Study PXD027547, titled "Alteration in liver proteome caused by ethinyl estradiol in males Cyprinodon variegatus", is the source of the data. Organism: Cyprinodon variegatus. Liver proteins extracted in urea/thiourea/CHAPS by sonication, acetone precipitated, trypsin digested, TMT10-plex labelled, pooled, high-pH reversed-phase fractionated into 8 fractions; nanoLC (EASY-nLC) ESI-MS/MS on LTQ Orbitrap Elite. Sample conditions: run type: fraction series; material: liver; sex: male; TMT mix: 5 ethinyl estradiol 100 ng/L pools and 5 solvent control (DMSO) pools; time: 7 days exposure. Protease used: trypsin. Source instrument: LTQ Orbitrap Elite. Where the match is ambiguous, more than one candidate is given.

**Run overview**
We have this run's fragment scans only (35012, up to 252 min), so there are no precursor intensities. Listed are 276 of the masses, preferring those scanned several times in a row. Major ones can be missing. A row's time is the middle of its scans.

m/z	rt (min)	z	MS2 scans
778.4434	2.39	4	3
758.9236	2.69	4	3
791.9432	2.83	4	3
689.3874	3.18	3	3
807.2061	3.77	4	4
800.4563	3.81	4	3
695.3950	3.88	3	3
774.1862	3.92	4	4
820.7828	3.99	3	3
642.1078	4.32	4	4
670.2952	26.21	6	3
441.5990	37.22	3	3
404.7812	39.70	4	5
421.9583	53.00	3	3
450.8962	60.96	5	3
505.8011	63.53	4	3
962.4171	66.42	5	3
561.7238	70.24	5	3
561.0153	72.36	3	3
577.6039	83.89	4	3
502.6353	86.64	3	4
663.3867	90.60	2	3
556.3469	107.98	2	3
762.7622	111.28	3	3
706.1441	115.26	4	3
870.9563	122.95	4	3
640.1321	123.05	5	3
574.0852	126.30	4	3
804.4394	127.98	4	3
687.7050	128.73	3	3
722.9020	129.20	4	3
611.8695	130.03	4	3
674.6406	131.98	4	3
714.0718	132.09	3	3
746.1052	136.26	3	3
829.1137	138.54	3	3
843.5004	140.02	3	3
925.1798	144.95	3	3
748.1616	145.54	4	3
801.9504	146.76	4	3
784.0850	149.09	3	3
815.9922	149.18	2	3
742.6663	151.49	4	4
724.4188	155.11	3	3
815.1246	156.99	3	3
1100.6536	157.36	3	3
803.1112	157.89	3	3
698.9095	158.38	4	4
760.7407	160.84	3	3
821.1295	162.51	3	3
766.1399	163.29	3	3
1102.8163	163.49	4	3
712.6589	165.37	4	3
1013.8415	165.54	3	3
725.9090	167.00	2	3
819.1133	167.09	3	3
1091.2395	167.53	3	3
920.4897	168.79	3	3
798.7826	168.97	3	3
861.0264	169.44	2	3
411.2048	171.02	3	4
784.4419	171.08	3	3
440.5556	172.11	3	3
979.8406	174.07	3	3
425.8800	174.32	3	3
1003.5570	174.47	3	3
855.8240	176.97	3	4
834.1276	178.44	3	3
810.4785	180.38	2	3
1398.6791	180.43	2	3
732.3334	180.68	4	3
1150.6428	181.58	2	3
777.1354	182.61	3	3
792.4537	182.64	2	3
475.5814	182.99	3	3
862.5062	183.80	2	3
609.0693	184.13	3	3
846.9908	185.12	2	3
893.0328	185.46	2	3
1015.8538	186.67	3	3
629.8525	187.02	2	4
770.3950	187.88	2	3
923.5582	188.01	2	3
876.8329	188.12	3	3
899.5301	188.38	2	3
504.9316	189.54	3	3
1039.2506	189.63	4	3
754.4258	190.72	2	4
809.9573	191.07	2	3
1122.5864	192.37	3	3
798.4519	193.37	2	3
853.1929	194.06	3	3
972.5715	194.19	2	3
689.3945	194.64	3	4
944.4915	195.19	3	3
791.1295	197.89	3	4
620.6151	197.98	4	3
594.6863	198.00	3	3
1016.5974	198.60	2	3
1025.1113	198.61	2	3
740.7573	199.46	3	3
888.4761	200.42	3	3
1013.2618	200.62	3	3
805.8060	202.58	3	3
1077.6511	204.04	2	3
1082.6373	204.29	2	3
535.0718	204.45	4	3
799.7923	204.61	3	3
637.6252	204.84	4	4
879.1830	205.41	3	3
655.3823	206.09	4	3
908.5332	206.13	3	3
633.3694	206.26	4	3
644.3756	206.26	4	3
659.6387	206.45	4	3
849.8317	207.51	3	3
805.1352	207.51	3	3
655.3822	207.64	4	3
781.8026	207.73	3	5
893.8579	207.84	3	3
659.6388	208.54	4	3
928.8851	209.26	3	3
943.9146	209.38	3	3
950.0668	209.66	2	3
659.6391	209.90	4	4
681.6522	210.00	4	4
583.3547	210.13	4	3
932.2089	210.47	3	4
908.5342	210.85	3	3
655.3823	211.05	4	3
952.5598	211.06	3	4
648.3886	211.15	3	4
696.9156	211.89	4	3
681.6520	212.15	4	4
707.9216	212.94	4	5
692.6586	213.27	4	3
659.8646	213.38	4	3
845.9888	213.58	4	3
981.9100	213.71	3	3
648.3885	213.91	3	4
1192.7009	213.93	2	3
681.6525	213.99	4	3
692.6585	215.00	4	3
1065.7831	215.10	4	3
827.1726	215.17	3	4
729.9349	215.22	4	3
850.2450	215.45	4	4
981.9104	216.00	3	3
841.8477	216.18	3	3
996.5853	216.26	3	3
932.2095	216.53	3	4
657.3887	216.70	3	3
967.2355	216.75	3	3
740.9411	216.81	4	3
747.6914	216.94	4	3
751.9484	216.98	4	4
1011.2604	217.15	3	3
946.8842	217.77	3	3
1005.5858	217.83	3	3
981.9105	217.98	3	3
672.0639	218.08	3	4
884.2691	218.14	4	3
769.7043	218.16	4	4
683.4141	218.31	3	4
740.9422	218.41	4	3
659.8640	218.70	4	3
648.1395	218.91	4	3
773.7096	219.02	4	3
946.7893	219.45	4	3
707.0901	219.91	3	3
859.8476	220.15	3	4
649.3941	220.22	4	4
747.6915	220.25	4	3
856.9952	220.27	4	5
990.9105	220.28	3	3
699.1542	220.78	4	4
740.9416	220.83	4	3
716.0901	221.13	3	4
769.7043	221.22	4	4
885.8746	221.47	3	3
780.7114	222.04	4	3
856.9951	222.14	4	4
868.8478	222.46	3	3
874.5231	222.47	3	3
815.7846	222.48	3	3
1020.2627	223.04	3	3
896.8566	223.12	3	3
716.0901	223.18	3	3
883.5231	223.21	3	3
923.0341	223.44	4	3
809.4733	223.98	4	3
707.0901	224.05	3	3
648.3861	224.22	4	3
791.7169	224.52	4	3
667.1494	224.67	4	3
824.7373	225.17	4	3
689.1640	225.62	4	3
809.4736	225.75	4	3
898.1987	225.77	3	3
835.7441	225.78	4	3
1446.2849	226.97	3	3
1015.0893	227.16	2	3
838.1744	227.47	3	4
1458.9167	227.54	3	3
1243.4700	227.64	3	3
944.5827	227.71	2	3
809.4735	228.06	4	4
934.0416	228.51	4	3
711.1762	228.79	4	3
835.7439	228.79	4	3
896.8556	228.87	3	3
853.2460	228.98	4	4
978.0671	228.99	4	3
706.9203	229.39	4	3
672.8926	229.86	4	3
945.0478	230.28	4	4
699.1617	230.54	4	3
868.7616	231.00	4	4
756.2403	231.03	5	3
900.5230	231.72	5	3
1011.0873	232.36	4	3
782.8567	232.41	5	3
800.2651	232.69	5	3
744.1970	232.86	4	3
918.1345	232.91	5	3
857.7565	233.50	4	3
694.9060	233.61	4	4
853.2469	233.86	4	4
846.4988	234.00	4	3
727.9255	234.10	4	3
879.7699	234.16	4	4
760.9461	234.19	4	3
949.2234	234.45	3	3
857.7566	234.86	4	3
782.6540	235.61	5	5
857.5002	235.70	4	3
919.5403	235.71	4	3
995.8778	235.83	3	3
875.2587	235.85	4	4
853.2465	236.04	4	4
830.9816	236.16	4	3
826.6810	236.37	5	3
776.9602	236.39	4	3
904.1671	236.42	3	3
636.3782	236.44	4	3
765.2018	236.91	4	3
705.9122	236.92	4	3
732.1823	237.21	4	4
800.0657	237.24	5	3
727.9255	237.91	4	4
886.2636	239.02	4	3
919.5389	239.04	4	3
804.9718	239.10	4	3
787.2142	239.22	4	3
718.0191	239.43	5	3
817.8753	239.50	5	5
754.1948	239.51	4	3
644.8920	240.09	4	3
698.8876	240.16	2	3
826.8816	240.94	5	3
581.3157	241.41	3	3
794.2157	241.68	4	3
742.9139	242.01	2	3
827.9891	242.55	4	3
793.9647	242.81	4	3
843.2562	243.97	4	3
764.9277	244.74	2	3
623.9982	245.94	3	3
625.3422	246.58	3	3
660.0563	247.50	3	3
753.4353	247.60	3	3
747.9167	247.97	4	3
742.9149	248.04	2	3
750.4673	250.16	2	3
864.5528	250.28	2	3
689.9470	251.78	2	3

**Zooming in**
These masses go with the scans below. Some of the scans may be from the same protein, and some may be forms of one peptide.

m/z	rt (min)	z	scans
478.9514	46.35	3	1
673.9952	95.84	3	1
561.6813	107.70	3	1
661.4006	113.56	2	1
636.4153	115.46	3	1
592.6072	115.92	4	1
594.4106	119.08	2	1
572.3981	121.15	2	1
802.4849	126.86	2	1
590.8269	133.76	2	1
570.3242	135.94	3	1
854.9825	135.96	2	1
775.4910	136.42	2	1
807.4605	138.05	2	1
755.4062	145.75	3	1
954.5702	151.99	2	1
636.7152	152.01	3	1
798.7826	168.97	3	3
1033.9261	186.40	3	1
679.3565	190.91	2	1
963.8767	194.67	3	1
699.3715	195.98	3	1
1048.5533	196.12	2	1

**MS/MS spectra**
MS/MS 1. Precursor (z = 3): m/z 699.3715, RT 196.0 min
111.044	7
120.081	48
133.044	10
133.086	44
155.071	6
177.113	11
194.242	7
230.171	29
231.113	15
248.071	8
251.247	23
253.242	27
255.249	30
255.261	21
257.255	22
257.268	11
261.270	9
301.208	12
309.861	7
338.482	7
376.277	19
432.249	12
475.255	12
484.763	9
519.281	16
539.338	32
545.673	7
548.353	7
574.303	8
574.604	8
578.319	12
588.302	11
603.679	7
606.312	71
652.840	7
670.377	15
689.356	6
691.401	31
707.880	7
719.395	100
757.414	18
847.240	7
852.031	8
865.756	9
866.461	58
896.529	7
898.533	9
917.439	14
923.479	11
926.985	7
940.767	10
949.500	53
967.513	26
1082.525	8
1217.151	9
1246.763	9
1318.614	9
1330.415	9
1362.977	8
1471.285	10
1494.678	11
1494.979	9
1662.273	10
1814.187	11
Annotation:
y1	376.28
y2	539.34
y3	670.38
y4	757.41
y5	917.44
y9^2	689.36
b1	301.21
b2	432.25
b3	519.28
b4	606.31
b5	719.40
b6	866.46
b7	967.51
b4-H2O	588.30
b7-H2O	949.50
a4	578.32
a5	691.40
internal-C[Carbamidomethyl]S	248.07
imm. F	120.08
imm. C(cam)	133.04
tag ion	230.17
ID: [TMT6plex]-AMSSLFTLVC[Carbamidomethyl]SMYK[TMT6plex], 0.99
Protein: Gamma-interferon-inducible lysosomal thiol reductase (A0A3Q2FJI5)

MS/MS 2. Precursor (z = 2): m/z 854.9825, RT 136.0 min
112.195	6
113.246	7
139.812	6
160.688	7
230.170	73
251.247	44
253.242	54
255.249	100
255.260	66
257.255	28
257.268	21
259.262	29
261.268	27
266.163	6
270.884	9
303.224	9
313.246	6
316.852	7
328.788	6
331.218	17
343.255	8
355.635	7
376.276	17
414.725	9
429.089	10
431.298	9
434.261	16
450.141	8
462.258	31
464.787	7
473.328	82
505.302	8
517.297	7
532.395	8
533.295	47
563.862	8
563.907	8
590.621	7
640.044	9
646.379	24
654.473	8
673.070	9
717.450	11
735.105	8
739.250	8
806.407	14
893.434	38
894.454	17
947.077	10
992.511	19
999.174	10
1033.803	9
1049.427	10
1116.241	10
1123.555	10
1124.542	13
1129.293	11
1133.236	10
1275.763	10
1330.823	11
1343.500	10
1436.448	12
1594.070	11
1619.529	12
Annotation:
y1	376.28
y2	473.33
y4	717.45
b1	331.22
b2	462.26
b3	533.30
b4	646.38
b5	806.41
b6	893.43
b7	992.51
b8	1123.56
a1	303.22
a2	434.26
a3	505.30
tag ion	230.17
ID: [TMT6plex]-TMALC[Carbamidomethyl]SVMLPK[TMT6plex], 0.99
Protein: S-methyl-5'-thioadenosine phosphorylase (MTAP, A0A3Q2G5P3)

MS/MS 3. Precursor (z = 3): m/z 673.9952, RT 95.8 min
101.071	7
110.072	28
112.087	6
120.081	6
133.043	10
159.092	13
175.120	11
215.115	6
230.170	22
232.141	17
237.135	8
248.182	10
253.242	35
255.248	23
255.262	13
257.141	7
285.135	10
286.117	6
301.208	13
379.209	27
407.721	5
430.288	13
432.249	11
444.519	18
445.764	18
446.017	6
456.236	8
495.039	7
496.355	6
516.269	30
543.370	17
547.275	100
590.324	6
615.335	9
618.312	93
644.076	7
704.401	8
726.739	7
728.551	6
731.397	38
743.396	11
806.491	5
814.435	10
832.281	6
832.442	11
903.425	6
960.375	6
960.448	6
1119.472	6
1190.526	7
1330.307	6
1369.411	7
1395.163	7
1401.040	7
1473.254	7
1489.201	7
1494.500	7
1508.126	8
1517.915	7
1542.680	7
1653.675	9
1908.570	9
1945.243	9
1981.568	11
Annotation:
y1	175.12
y2	232.14
y3	379.21
y4	516.27
y5	615.34
y6	743.40
y7	903.43
y8	960.45
b1	301.21
b2	432.25
b3	547.28
b4	618.31
b5	731.40
b6	832.44
y2-NH3	215.12
b6-H2O	814.44
internal-VH	237.14
internal-HF-CO	257.14
internal-HF	285.14
internal-NNG	286.12
imm. Q	101.07
imm. H	110.07
imm. R-NH3	112.09
imm. F	120.08
imm. C(cam)	133.04
tag ion	230.17
ID: [TMT6plex]-AMDALTNNGC[Carbamidomethyl]QVHFGR, 0.99
Protein: Glycogen [starch] synthase (A0A3Q2EEA0)

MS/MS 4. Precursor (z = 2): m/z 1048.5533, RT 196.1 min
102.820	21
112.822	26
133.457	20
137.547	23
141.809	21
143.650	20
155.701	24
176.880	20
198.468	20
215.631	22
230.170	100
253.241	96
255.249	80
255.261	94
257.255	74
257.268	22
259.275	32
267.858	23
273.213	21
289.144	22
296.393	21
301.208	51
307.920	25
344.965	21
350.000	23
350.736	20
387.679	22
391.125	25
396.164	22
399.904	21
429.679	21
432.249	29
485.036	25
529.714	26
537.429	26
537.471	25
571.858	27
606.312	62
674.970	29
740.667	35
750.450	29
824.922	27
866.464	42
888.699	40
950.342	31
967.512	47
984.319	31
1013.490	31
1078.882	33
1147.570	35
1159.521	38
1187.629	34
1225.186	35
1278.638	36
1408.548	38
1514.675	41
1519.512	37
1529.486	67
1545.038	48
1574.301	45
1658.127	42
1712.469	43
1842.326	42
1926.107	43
Same neutral mass as scan 1, at another charge and at about the same time. The peaks in common include scan 1's b1, b2, b4, b6 and b7.
Annotation:
b1	301.21
b2	432.25
b4	606.31
b6	866.46
b7	967.51
a1	273.21
tag ion	230.17
ID: [TMT6plex]-AMSSLFTLVC[Carbamidomethyl]SMYK[TMT6plex], 0.90
Protein: Gamma-interferon-inducible lysosomal thiol reductase (A0A3Q2FJI5)

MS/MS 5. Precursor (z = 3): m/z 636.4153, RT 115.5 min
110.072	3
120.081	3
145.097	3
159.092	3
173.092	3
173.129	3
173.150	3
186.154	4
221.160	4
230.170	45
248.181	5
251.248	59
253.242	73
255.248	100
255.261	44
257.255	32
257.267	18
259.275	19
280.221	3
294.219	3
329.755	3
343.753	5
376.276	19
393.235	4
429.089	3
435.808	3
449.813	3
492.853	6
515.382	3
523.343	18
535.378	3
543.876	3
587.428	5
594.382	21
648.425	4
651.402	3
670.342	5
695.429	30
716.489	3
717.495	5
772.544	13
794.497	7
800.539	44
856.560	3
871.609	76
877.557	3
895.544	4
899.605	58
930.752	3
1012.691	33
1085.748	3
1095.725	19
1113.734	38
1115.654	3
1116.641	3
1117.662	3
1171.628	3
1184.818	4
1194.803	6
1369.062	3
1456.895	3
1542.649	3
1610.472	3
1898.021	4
Annotation:
y1	376.28
y2	523.34
y3	594.38
y4	695.43
y5	794.50
y6	895.54
b1	587.43
b1^2	294.22
b2^2	343.75
b4	800.54
b5	899.61
b6	1012.69
b7	1113.73
b7-H2O	1095.73
b8-H2O	1194.80
b9-H2O^2	648.43
a4	772.54
a5	871.61
a7	1085.75
imm. F	120.08
tag ion	230.17
ID: [TMT6plex]-K[TMT6plex]VGGVLTVTAFK[TMT6plex], 0.99
Protein: Alpha-2-HS-glycoprotein 2 (A0A3Q2DWT3)

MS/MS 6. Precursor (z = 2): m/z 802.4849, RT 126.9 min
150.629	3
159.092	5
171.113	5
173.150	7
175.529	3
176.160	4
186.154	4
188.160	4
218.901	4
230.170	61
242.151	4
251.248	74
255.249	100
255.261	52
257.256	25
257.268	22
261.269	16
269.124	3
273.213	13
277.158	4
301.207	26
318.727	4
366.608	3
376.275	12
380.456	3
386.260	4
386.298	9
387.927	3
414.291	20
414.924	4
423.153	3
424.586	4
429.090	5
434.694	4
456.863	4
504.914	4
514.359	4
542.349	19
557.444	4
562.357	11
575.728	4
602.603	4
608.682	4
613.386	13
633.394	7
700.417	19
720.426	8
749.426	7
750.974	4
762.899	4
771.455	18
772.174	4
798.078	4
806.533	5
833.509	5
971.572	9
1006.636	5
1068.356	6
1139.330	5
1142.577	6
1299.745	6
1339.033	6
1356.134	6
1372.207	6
Annotation:
y1	376.28
y2	562.36
y3	633.39
y4	720.43
y5	833.51
b1	301.21
b2	414.29
b3	542.35
b4	613.39
b5	700.42
b6	771.46
b8	971.57
a1	273.21
a2	386.30
a3	514.36
imm. W	159.09
tag ion	230.17
ID: [TMT6plex]-ALQASALSAWK[TMT6plex], 0.99
Protein: Fructose-bisphosphate aldolase (A0A3Q2CGC9)

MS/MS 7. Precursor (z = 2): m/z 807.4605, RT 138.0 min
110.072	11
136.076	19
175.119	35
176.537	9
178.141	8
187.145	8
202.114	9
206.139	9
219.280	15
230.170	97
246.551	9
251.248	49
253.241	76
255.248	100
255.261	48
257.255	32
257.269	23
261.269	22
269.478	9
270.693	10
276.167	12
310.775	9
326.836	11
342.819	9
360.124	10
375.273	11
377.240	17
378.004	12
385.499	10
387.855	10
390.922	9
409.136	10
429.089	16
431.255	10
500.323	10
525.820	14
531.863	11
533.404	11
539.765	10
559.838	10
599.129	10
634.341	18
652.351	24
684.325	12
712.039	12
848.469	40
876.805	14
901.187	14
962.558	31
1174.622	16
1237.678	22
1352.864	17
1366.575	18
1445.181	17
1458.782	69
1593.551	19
Annotation:
y1	175.12
y2	276.17
y8	962.56
y11	1237.68
b1	377.24
b4	652.35
b6	848.47
b4-H2O	634.34
imm. Y	136.08
tag ion	230.17
ID: [TMT6plex]-FSTSPVLYTLTR, 0.85; else anything else, 0.15
Protein: Nucleoporin 210 (A0A3Q2GIV8)

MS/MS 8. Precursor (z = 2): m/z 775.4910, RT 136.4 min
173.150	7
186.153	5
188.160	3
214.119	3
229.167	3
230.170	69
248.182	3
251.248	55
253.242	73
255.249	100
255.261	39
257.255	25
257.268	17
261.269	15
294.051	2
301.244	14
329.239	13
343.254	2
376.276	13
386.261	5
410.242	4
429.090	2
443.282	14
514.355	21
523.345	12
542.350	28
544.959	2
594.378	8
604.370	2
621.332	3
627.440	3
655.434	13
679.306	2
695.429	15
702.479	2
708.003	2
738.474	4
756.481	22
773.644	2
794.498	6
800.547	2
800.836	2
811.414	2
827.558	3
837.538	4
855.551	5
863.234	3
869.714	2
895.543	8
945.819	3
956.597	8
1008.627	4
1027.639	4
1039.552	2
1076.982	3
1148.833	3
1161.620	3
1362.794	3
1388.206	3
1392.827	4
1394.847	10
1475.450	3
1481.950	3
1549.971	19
Relative to scan 5, the neutral mass is about 357.26 Da lighter. The peaks in common include that scan's y1, y2, y3, y4, y5 and y6. Moved by the same mass: that scan's b4 to 443.28 (b3 here), b5 to 542.35 (b4 here), b6 to 655.43 (b5 here), b7 to 756.48 (b6 here).
Annotation:
y1	376.28
y2	523.35
y3	594.38
y4	695.43
y5	794.50
y6	895.54
y7	1008.63
b1	329.24
b2	386.26
b3	443.28
b4	542.35
b5	655.43
b6	756.48
b7	855.55
b8	956.60
b9	1027.64
b6-H2O	738.47
b7-H2O	837.54
a1	301.24
a4	514.36
a5	627.44
a7	827.56
parent	1549.97
internal-GGV	214.12
tag ion	230.17
ID: [TMT6plex]-VGGVLTVTAFK[TMT6plex], 0.99
Protein: Alpha-2-HS-glycoprotein 2 (A0A3Q2DWT3)

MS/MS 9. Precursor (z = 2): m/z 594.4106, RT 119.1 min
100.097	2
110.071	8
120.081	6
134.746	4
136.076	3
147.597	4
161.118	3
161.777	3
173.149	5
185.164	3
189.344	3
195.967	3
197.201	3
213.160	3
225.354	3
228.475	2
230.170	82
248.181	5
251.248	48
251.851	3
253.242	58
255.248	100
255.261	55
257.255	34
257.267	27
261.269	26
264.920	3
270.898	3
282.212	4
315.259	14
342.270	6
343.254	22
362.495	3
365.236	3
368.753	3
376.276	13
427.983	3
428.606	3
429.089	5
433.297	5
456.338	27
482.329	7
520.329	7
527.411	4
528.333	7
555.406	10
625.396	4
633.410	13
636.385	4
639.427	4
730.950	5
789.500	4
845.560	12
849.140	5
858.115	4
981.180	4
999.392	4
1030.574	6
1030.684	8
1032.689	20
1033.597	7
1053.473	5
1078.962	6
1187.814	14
Annotation:
y1	376.28
y2	433.30
y3	520.33
y4	633.41
y6	845.56
b1	343.25
b2	456.34
b3	555.41
a1	315.26
a3	527.41
parent	1187.81
tag ion	230.17
ID: [TMT6plex]-ILVLSGK[TMT6plex], 0.50; else [TMT6plex]-LIVLSGK[TMT6plex], 0.50
Protein: Carbohydrate sulfotransferase (CHST8, A0A3Q2CY41)

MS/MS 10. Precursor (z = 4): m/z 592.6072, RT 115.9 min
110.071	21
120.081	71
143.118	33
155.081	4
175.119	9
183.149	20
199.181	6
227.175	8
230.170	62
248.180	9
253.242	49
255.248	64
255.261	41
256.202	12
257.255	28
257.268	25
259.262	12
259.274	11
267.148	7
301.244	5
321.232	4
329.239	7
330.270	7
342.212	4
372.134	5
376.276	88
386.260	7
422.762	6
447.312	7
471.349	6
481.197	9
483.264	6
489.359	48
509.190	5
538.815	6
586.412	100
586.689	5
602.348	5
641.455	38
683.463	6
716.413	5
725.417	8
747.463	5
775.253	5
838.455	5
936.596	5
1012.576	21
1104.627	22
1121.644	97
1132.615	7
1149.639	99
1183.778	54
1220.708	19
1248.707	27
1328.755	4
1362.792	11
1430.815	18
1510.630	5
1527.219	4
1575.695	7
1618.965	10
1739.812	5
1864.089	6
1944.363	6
Annotation: none
ID: no reliable match

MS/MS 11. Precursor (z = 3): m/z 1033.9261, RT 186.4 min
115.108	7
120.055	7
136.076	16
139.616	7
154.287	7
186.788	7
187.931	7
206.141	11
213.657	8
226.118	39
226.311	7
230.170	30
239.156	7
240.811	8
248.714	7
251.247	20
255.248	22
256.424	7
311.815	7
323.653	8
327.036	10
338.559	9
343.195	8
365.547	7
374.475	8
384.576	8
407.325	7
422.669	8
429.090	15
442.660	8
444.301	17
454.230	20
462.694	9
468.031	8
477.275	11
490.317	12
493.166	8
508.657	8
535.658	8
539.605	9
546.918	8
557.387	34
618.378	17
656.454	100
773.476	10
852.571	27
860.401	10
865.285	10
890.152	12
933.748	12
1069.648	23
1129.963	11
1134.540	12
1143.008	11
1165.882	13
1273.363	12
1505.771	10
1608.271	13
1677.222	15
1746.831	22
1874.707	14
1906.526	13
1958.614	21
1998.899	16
Annotation:
y2	490.32
y3	618.38
y7	1069.65
b2	444.30
b3	557.39
b4	656.45
b6	852.57
internal-PQLD	454.23
imm. Y	136.08
tag ion	230.17
ID: [TMT6plex]-LTLVPVYTSPQLDLTC[Carbamidomethyl]PLLQQNK[TMT6plex], 0.90
Protein: Nucleoporin 210 (A0A3Q2GIV8)

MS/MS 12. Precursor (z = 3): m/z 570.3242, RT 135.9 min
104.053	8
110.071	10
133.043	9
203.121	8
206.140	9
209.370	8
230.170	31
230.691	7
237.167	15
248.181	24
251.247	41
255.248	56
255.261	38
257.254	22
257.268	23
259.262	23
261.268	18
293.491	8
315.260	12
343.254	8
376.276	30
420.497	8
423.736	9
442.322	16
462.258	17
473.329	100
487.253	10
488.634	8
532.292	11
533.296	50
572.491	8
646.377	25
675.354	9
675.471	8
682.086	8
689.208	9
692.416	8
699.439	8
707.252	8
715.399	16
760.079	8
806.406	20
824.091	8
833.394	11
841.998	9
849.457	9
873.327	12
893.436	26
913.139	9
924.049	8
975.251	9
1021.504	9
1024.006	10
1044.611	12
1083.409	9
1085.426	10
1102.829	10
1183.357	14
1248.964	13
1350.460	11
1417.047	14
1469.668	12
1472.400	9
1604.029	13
Same neutral mass as scan 2, at another charge and at about the same time. Shared peaks include that scan's b2, b3, b4, b5, b6, y1 and y2.
Annotation:
y1	376.28
y2	473.33
y2^2	237.17
y7^2	532.29
b2	462.26
b3	533.30
b4	646.38
b5	806.41
b6	893.44
y4-H2O	699.44
imm. M	104.05
imm. C(cam)	133.04
tag ion	230.17
ID: [TMT6plex]-TMALC[Carbamidomethyl]SVMLPK[TMT6plex], 0.99
Protein: S-methyl-5'-thioadenosine phosphorylase (MTAP, A0A3Q2G5P3)

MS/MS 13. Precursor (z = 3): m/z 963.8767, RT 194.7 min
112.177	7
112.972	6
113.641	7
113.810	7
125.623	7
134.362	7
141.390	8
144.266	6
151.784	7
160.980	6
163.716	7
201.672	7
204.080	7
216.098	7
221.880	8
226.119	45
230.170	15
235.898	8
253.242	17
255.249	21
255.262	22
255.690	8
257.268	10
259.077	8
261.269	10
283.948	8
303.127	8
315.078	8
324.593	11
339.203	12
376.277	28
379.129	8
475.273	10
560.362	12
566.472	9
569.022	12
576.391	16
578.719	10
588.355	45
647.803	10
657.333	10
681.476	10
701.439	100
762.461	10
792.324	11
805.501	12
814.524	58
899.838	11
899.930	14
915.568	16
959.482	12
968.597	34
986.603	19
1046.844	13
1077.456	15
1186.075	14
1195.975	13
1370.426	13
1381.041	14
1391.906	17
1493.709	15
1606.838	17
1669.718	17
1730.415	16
Annotation:
y1	376.28
y3	576.39
y5	805.50
b3	475.27
b4	588.36
b5	701.44
b6	814.52
b7	915.57
b8	986.60
b8-H2O	968.60
a4	560.36
internal-IPQ	339.20
tag ion	230.17
ID: [TMT6plex]-ASSILLTAIPQISQMDWTQTVK[TMT6plex], 0.90
Protein: S-methyl-5'-thioadenosine phosphorylase (MTAP, A0A3Q2G5P3)

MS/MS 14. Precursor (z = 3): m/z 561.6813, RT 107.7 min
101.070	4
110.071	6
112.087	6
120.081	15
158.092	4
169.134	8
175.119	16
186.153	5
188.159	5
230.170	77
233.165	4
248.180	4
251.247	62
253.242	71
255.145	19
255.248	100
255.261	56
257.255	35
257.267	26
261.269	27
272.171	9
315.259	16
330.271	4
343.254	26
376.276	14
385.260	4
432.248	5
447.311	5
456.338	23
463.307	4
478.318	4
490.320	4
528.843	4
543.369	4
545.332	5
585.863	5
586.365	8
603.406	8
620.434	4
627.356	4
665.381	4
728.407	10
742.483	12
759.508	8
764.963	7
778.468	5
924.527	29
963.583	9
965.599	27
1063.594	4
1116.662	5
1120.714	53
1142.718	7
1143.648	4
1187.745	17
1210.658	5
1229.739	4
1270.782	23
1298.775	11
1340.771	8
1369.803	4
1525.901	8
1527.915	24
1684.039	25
Annotation:
y1	175.12
y2	272.17
y3	385.26
y5	627.36
y6	728.41
y8	924.53
y11	1340.77
b1	343.25
b2	456.34
b3	603.41
b4	759.51
b6^2	478.32
b7^2	528.84
b8^2	585.86
b9	1298.78
y1-NH3	158.09
y2-NH3	255.15
y9-NH3	1063.59
y10-NH3	1210.66
b4-NH3	742.48
a1	315.26
a9	1270.78
imm. Q	101.07
imm. R-NH3	112.09
imm. F	120.08
tag ion	230.17
ID: [TMT6plex]-ILFRPVTNQLPR, 0.99
Protein: Prohibitin (A0A3Q2CWN5)

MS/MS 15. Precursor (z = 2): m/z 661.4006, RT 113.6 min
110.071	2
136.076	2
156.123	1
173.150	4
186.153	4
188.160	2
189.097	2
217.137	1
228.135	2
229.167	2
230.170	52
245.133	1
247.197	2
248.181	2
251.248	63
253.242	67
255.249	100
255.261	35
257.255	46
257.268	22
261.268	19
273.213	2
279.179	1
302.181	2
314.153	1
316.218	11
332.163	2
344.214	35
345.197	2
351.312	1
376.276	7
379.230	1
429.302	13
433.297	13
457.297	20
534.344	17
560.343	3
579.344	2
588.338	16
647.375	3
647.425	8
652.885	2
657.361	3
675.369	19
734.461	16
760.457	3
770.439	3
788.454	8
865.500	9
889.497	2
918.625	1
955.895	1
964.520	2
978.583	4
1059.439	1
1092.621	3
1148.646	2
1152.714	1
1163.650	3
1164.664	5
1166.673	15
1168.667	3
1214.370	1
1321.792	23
Annotation:
y1	376.28
y2	433.30
y3	534.34
y5	734.46
y6	865.50
b2	457.30
b3	588.34
b5	788.45
b6	889.50
b5-H2O	770.44
a2	429.30
a3	560.34
a5	760.46
parent-NH3^2	652.89
parent	1321.79
tag ion	230.17
ID: [TMT6plex]-QVMTVTGK[TMT6plex], 0.25; else anything else, 0.75

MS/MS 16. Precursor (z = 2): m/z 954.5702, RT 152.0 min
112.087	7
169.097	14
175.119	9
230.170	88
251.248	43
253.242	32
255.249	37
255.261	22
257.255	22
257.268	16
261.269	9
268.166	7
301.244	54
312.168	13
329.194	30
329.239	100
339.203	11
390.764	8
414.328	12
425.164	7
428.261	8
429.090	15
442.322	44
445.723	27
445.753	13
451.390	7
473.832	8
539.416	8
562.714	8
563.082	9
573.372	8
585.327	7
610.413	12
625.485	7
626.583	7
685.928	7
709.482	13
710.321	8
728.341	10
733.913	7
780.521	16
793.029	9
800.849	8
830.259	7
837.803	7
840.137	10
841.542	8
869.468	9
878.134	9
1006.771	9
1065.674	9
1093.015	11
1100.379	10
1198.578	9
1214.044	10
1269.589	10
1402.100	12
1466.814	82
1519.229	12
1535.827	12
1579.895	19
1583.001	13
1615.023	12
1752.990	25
Annotation:
y1	175.12
y3	329.19
y4	428.26
y15	1466.81
y15^2	733.91
y16	1579.90
b1	329.24
b2	442.32
b4	610.41
b5	709.48
b6	780.52
y3-NH3	312.17
a1	301.24
a2	414.33
internal-PAV	268.17
internal-PAVA	339.20
imm. R-NH3	112.09
tag ion	230.17
ID: [TMT6plex]-VLPAVAMGNSVIVVPGR, 0.99
Protein: Aldehyde dehydrogenase 16 family, member A1 (A0A3Q2FW60)

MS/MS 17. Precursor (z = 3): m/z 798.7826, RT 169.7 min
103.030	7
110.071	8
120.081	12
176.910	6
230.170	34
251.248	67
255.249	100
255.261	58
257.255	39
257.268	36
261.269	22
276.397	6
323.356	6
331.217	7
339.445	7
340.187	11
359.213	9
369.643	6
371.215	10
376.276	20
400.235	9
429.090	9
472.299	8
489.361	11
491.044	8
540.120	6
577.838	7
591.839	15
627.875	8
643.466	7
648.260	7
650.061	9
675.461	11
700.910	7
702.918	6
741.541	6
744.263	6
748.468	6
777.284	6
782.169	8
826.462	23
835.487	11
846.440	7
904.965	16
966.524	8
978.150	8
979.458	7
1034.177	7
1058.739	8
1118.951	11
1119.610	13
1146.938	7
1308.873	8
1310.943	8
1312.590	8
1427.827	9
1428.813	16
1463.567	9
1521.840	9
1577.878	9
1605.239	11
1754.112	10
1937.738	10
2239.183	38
Annotation:
y1	376.28
y2	489.36
y4	675.46
y5	835.49
y6	966.52
b1	359.21
b2	472.30
b8^2	591.84
b10	1428.81
b5-NH3	826.46
a1	331.22
imm. F	120.08
tag ion	230.17
ID: [TMT6plex]-ELNTRPLEVFMC[Carbamidomethyl]SVLK[TMT6plex], 0.99
Protein: small monomeric GTPase (A0A3Q2EJB3)

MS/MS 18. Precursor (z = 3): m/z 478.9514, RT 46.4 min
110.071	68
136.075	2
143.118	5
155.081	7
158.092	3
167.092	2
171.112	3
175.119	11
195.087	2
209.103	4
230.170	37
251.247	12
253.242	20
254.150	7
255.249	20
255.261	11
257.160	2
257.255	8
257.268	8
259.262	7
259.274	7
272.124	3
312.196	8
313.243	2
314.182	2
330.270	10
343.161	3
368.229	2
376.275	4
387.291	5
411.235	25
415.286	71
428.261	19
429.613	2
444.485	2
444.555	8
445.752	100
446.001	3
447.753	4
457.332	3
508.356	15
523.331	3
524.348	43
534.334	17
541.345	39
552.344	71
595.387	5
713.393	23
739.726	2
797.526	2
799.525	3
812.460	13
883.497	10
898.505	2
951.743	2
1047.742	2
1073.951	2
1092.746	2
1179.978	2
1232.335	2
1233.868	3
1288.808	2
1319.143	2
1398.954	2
Annotation:
y1	175.12
y4	428.26
y5	541.35
y7	713.39
y8	812.46
y9	883.50
b2	415.29
b3	552.34
b4^2	312.20
b7^2	447.75
y1-NH3	158.09
y2-NH3	257.16
y3-NH3	314.18
y4-NH3	411.24
b3-H2O	534.33
a1	330.27
a2	387.29
a3	524.35
internal-AV-CO	143.12
internal-PG	155.08
internal-GH-CO	167.09
internal-AV	171.11
internal-GH	195.09
internal-HA	209.10
internal-PGV	254.15
internal-VGD	272.12
internal-AVGD	343.16
imm. H	110.07
tag ion	230.17
ID: K[TMT6plex]GHAVGDIPGVR, 0.90; else [TMT6plex]-KGHAVGDIPGVR, 0.05
Protein: Small ribosomal subunit protein uS12 (A0A3Q2CC97)

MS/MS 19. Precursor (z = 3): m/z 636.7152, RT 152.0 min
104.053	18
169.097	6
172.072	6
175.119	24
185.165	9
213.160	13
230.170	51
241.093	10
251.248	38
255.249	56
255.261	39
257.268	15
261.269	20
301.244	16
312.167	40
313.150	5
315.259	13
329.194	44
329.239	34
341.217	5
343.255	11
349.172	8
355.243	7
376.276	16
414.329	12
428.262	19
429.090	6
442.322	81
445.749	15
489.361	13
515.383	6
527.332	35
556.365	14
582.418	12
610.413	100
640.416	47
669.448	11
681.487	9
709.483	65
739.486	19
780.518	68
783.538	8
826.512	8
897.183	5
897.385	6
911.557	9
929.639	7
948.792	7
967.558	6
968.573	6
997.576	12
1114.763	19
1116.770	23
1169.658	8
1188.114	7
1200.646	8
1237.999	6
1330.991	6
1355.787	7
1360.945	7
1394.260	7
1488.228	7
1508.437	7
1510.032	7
The same neutral mass as scan 16, in a different charge state and at about the same time. Recurring here: scan 16's b1, b2, b4, b5, b6, y1, y3 and y4.
Annotation:
y1	175.12
y3	329.19
y4	428.26
y5	527.33
y6	640.42
y7	739.49
y8	826.51
y10	997.58
b1	329.24
b2	442.32
b4	610.41
b5	709.48
b6	780.52
b7	911.56
b8	968.57
b10	1169.66
y3-NH3	312.17
a1	301.24
a2	414.33
a4	582.42
a5	681.49
internal-PA	169.10
internal-GN	172.07
internal-VI-CO	185.17
internal-VI	213.16
imm. M	104.05
tag ion	230.17
ID: [TMT6plex]-VLPAVAMGNSVIVVPGR, 0.99
Protein: Aldehyde dehydrogenase 16 family, member A1 (A0A3Q2FW60)

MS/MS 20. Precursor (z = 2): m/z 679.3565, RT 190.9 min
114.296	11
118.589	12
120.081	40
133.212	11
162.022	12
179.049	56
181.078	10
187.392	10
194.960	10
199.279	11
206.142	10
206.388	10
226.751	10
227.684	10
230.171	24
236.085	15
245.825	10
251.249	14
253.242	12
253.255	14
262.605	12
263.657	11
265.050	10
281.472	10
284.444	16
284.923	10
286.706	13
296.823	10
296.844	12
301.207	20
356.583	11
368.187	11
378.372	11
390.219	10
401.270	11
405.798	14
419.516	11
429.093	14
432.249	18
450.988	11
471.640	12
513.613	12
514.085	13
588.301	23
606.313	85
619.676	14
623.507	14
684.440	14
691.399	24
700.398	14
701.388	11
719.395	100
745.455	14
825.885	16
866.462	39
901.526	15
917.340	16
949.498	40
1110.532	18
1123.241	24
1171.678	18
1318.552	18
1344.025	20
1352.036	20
Against scan 4, this peptide measures about 738.39 Da lighter. Shared peaks include that scan's b1, b2, b4 and b6.
Annotation:
y1	179.05
b1	301.21
b2	432.25
b4	606.31
b5	719.40
b6	866.46
b4-H2O	588.30
b5-H2O	701.39
b7-H2O	949.50
a5	691.40
imm. F	120.08
tag ion	230.17
ID: [TMT6plex]-AMSSLFTLVC[Carbamidomethyl], 0.99
Protein: Gamma-interferon-inducible lysosomal thiol reductase (A0A3Q2FJI5)

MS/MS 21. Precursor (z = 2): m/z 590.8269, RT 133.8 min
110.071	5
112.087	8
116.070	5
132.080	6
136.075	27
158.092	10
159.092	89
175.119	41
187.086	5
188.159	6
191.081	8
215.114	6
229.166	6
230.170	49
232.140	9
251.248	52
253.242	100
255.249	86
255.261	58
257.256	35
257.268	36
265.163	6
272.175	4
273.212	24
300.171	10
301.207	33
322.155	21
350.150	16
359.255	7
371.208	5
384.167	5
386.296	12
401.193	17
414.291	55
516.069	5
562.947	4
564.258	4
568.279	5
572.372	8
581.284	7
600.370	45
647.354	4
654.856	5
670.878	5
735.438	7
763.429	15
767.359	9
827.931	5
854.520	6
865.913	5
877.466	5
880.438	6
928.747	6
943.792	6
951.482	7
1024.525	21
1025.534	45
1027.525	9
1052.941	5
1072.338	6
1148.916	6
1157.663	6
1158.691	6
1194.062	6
Annotation:
y1	175.12
y2	232.14
y4	581.28
y5	767.36
y6	880.44
b1	301.21
b2	414.29
b3	600.37
b4	763.43
y1-NH3	158.09
y2-NH3	215.11
y3-NH3	401.19
y4-NH3	564.26
a1	273.21
a2	386.30
a3	572.37
a4	735.44
imm. R-NH3	112.09
imm. Y	136.08
imm. W	159.09
tag ion	230.17
ID: [TMT6plex]-AIWYWGR, 0.99
Protein: Aldehyde dehydrogenase 16 family, member A1 (A0A3Q2FW60)

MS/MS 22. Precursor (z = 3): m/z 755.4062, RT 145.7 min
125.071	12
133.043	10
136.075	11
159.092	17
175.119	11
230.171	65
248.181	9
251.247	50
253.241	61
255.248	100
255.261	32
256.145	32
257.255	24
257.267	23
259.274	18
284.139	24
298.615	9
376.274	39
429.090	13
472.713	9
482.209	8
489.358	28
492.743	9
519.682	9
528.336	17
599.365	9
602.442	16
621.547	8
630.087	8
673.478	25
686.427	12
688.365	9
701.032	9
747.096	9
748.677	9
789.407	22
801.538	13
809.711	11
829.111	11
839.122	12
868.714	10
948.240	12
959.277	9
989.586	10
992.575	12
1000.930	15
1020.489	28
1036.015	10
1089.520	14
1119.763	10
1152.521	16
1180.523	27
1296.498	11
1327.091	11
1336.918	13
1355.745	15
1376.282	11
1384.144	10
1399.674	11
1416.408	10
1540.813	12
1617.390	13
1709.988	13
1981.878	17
Annotation:
y1	376.27
y2	489.36
y3	602.44
y4	673.48
y5	801.54
b3	528.34
b4	688.37
b5	789.41
b8	1020.49
b9	1180.52
imm. C(cam)	133.04
imm. W	159.09
tag ion	230.17
ID: [TMT6plex]-GLQC[Carbamidomethyl]TSSGC[Carbamidomethyl]PWQALLK[TMT6plex], 0.99
Protein: Protein Z, vitamin K-dependent plasma glycoprotein a (A0A3Q2EDF5)

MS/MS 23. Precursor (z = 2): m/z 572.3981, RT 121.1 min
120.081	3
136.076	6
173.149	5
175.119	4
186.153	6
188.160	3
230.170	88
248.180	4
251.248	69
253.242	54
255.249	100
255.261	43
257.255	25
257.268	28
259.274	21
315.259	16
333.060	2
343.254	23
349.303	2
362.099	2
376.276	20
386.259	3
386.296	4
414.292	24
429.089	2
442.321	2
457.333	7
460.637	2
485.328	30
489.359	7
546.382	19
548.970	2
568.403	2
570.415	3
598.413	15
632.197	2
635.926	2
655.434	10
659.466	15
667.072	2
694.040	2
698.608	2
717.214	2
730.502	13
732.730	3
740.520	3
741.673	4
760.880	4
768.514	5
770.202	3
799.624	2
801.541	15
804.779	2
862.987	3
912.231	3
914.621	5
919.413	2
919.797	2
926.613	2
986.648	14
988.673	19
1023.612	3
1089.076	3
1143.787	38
Annotation:
y1	376.28
y2	489.36
y3	546.38
y4	659.47
y5	730.50
y6	801.54
b1	343.25
b2	414.29
b3	485.33
b4	598.41
b5	655.43
b6	768.51
a1	315.26
a2	386.30
a3	457.33
a4	570.42
a6	740.52
parent	1143.79
tag ion	230.17
ID: [TMT6plex]-LAALGLK[TMT6plex], 0.99
Protein: Serine/threonine-protein phosphatase PGAM5, mitochondrial (A0A3Q2DXG7)

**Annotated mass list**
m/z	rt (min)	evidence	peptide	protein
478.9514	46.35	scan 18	K[TMT6plex]GHAVGDIPGVR (site uncertain)	Small ribosomal subunit protein uS12 (A0A3Q2CC97)
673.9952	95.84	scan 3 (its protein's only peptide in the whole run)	[TMT6plex]-AMDALTNNGC[Carbamidomethyl]QVHFGR	Glycogen [starch] synthase (A0A3Q2EEA0) (rests on one peptide)
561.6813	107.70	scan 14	[TMT6plex]-ILFRPVTNQLPR	Prohibitin (A0A3Q2CWN5)
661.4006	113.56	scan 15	[TMT6plex]-QVMTVTGK[TMT6plex] (only a guess)	-
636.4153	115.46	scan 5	[TMT6plex]-K[TMT6plex]VGGVLTVTAFK[TMT6plex]	Alpha-2-HS-glycoprotein 2 (A0A3Q2DWT3)
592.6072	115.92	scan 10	no label	-
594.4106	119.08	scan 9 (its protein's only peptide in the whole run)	[TMT6plex]-ILVLSGK[TMT6plex] (I or L uncertain)	CHST8 (rests on one peptide)
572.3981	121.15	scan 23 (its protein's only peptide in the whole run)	[TMT6plex]-LAALGLK[TMT6plex]	Serine/threonine-protein phosphatase PGAM5, mitochondrial (A0A3Q2DXG7) (rests on one peptide)
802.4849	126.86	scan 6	[TMT6plex]-ALQASALSAWK[TMT6plex]	Fructose-bisphosphate aldolase (A0A3Q2CGC9)
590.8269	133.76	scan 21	[TMT6plex]-AIWYWGR	Aldehyde dehydrogenase 16 family, member A1 (A0A3Q2FW60)
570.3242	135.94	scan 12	[TMT6plex]-TMALC[Carbamidomethyl]SVMLPK[TMT6plex]	MTAP
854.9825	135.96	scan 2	[TMT6plex]-TMALC[Carbamidomethyl]SVMLPK[TMT6plex]	MTAP
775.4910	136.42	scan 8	[TMT6plex]-VGGVLTVTAFK[TMT6plex]	Alpha-2-HS-glycoprotein 2 (A0A3Q2DWT3)
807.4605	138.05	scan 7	[TMT6plex]-FSTSPVLYTLTR	Nucleoporin 210 (A0A3Q2GIV8)
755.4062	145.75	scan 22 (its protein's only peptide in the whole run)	[TMT6plex]-GLQC[Carbamidomethyl]TSSGC[Carbamidomethyl]PWQALLK[TMT6plex]	Protein Z, vitamin K-dependent plasma glycoprotein a (A0A3Q2EDF5) (rests on one peptide)
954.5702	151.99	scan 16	[TMT6plex]-VLPAVAMGNSVIVVPGR	Aldehyde dehydrogenase 16 family, member A1 (A0A3Q2FW60)
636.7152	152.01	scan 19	[TMT6plex]-VLPAVAMGNSVIVVPGR	Aldehyde dehydrogenase 16 family, member A1 (A0A3Q2FW60)
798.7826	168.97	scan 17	[TMT6plex]-ELNTRPLEVFMC[Carbamidomethyl]SVLK[TMT6plex]	small monomeric GTPase (A0A3Q2EJB3)
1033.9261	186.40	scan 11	[TMT6plex]-LTLVPVYTSPQLDLTC[Carbamidomethyl]PLLQQNK[TMT6plex]	Nucleoporin 210 (A0A3Q2GIV8)
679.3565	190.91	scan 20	[TMT6plex]-AMSSLFTLVC[Carbamidomethyl]	Gamma-interferon-inducible lysosomal thiol reductase (A0A3Q2FJI5)
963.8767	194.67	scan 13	[TMT6plex]-ASSILLTAIPQISQMDWTQTVK[TMT6plex]	MTAP
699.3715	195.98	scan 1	[TMT6plex]-AMSSLFTLVC[Carbamidomethyl]SMYK[TMT6plex]	Gamma-interferon-inducible lysosomal thiol reductase (A0A3Q2FJI5)
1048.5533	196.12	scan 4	[TMT6plex]-AMSSLFTLVC[Carbamidomethyl]SMYK[TMT6plex]	Gamma-interferon-inducible lysosomal thiol reductase (A0A3Q2FJI5)

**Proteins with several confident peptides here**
- Scans 1, 4 and 20: 2 peptides of Gamma-interferon-inducible lysosomal thiol reductase (A0A3Q2FJI5). These scans cover residues 203-216 of its 238 residues.
- Scans 2, 12 and 13: 2 peptides of S-methyl-5'-thioadenosine phosphorylase (MTAP, A0A3Q2G5P3). These scans cover residues 244-265 and 269-279 of its 280 residues.
- Scans 5 and 8: 2 peptides of Alpha-2-HS-glycoprotein 2 (A0A3Q2DWT3). These scans cover residues 115-126 of its 368 residues.
- Scans 7 and 11: 2 peptides of Nucleoporin 210 (A0A3Q2GIV8). These scans cover residues 757-779 and 1384-1395 of its 1891 residues.
- Scans 16, 19 and 21: 2 peptides of Aldehyde dehydrogenase 16 family, member A1 (A0A3Q2FW60). These scans cover residues 176-192 and 721-727 of its 788 residues.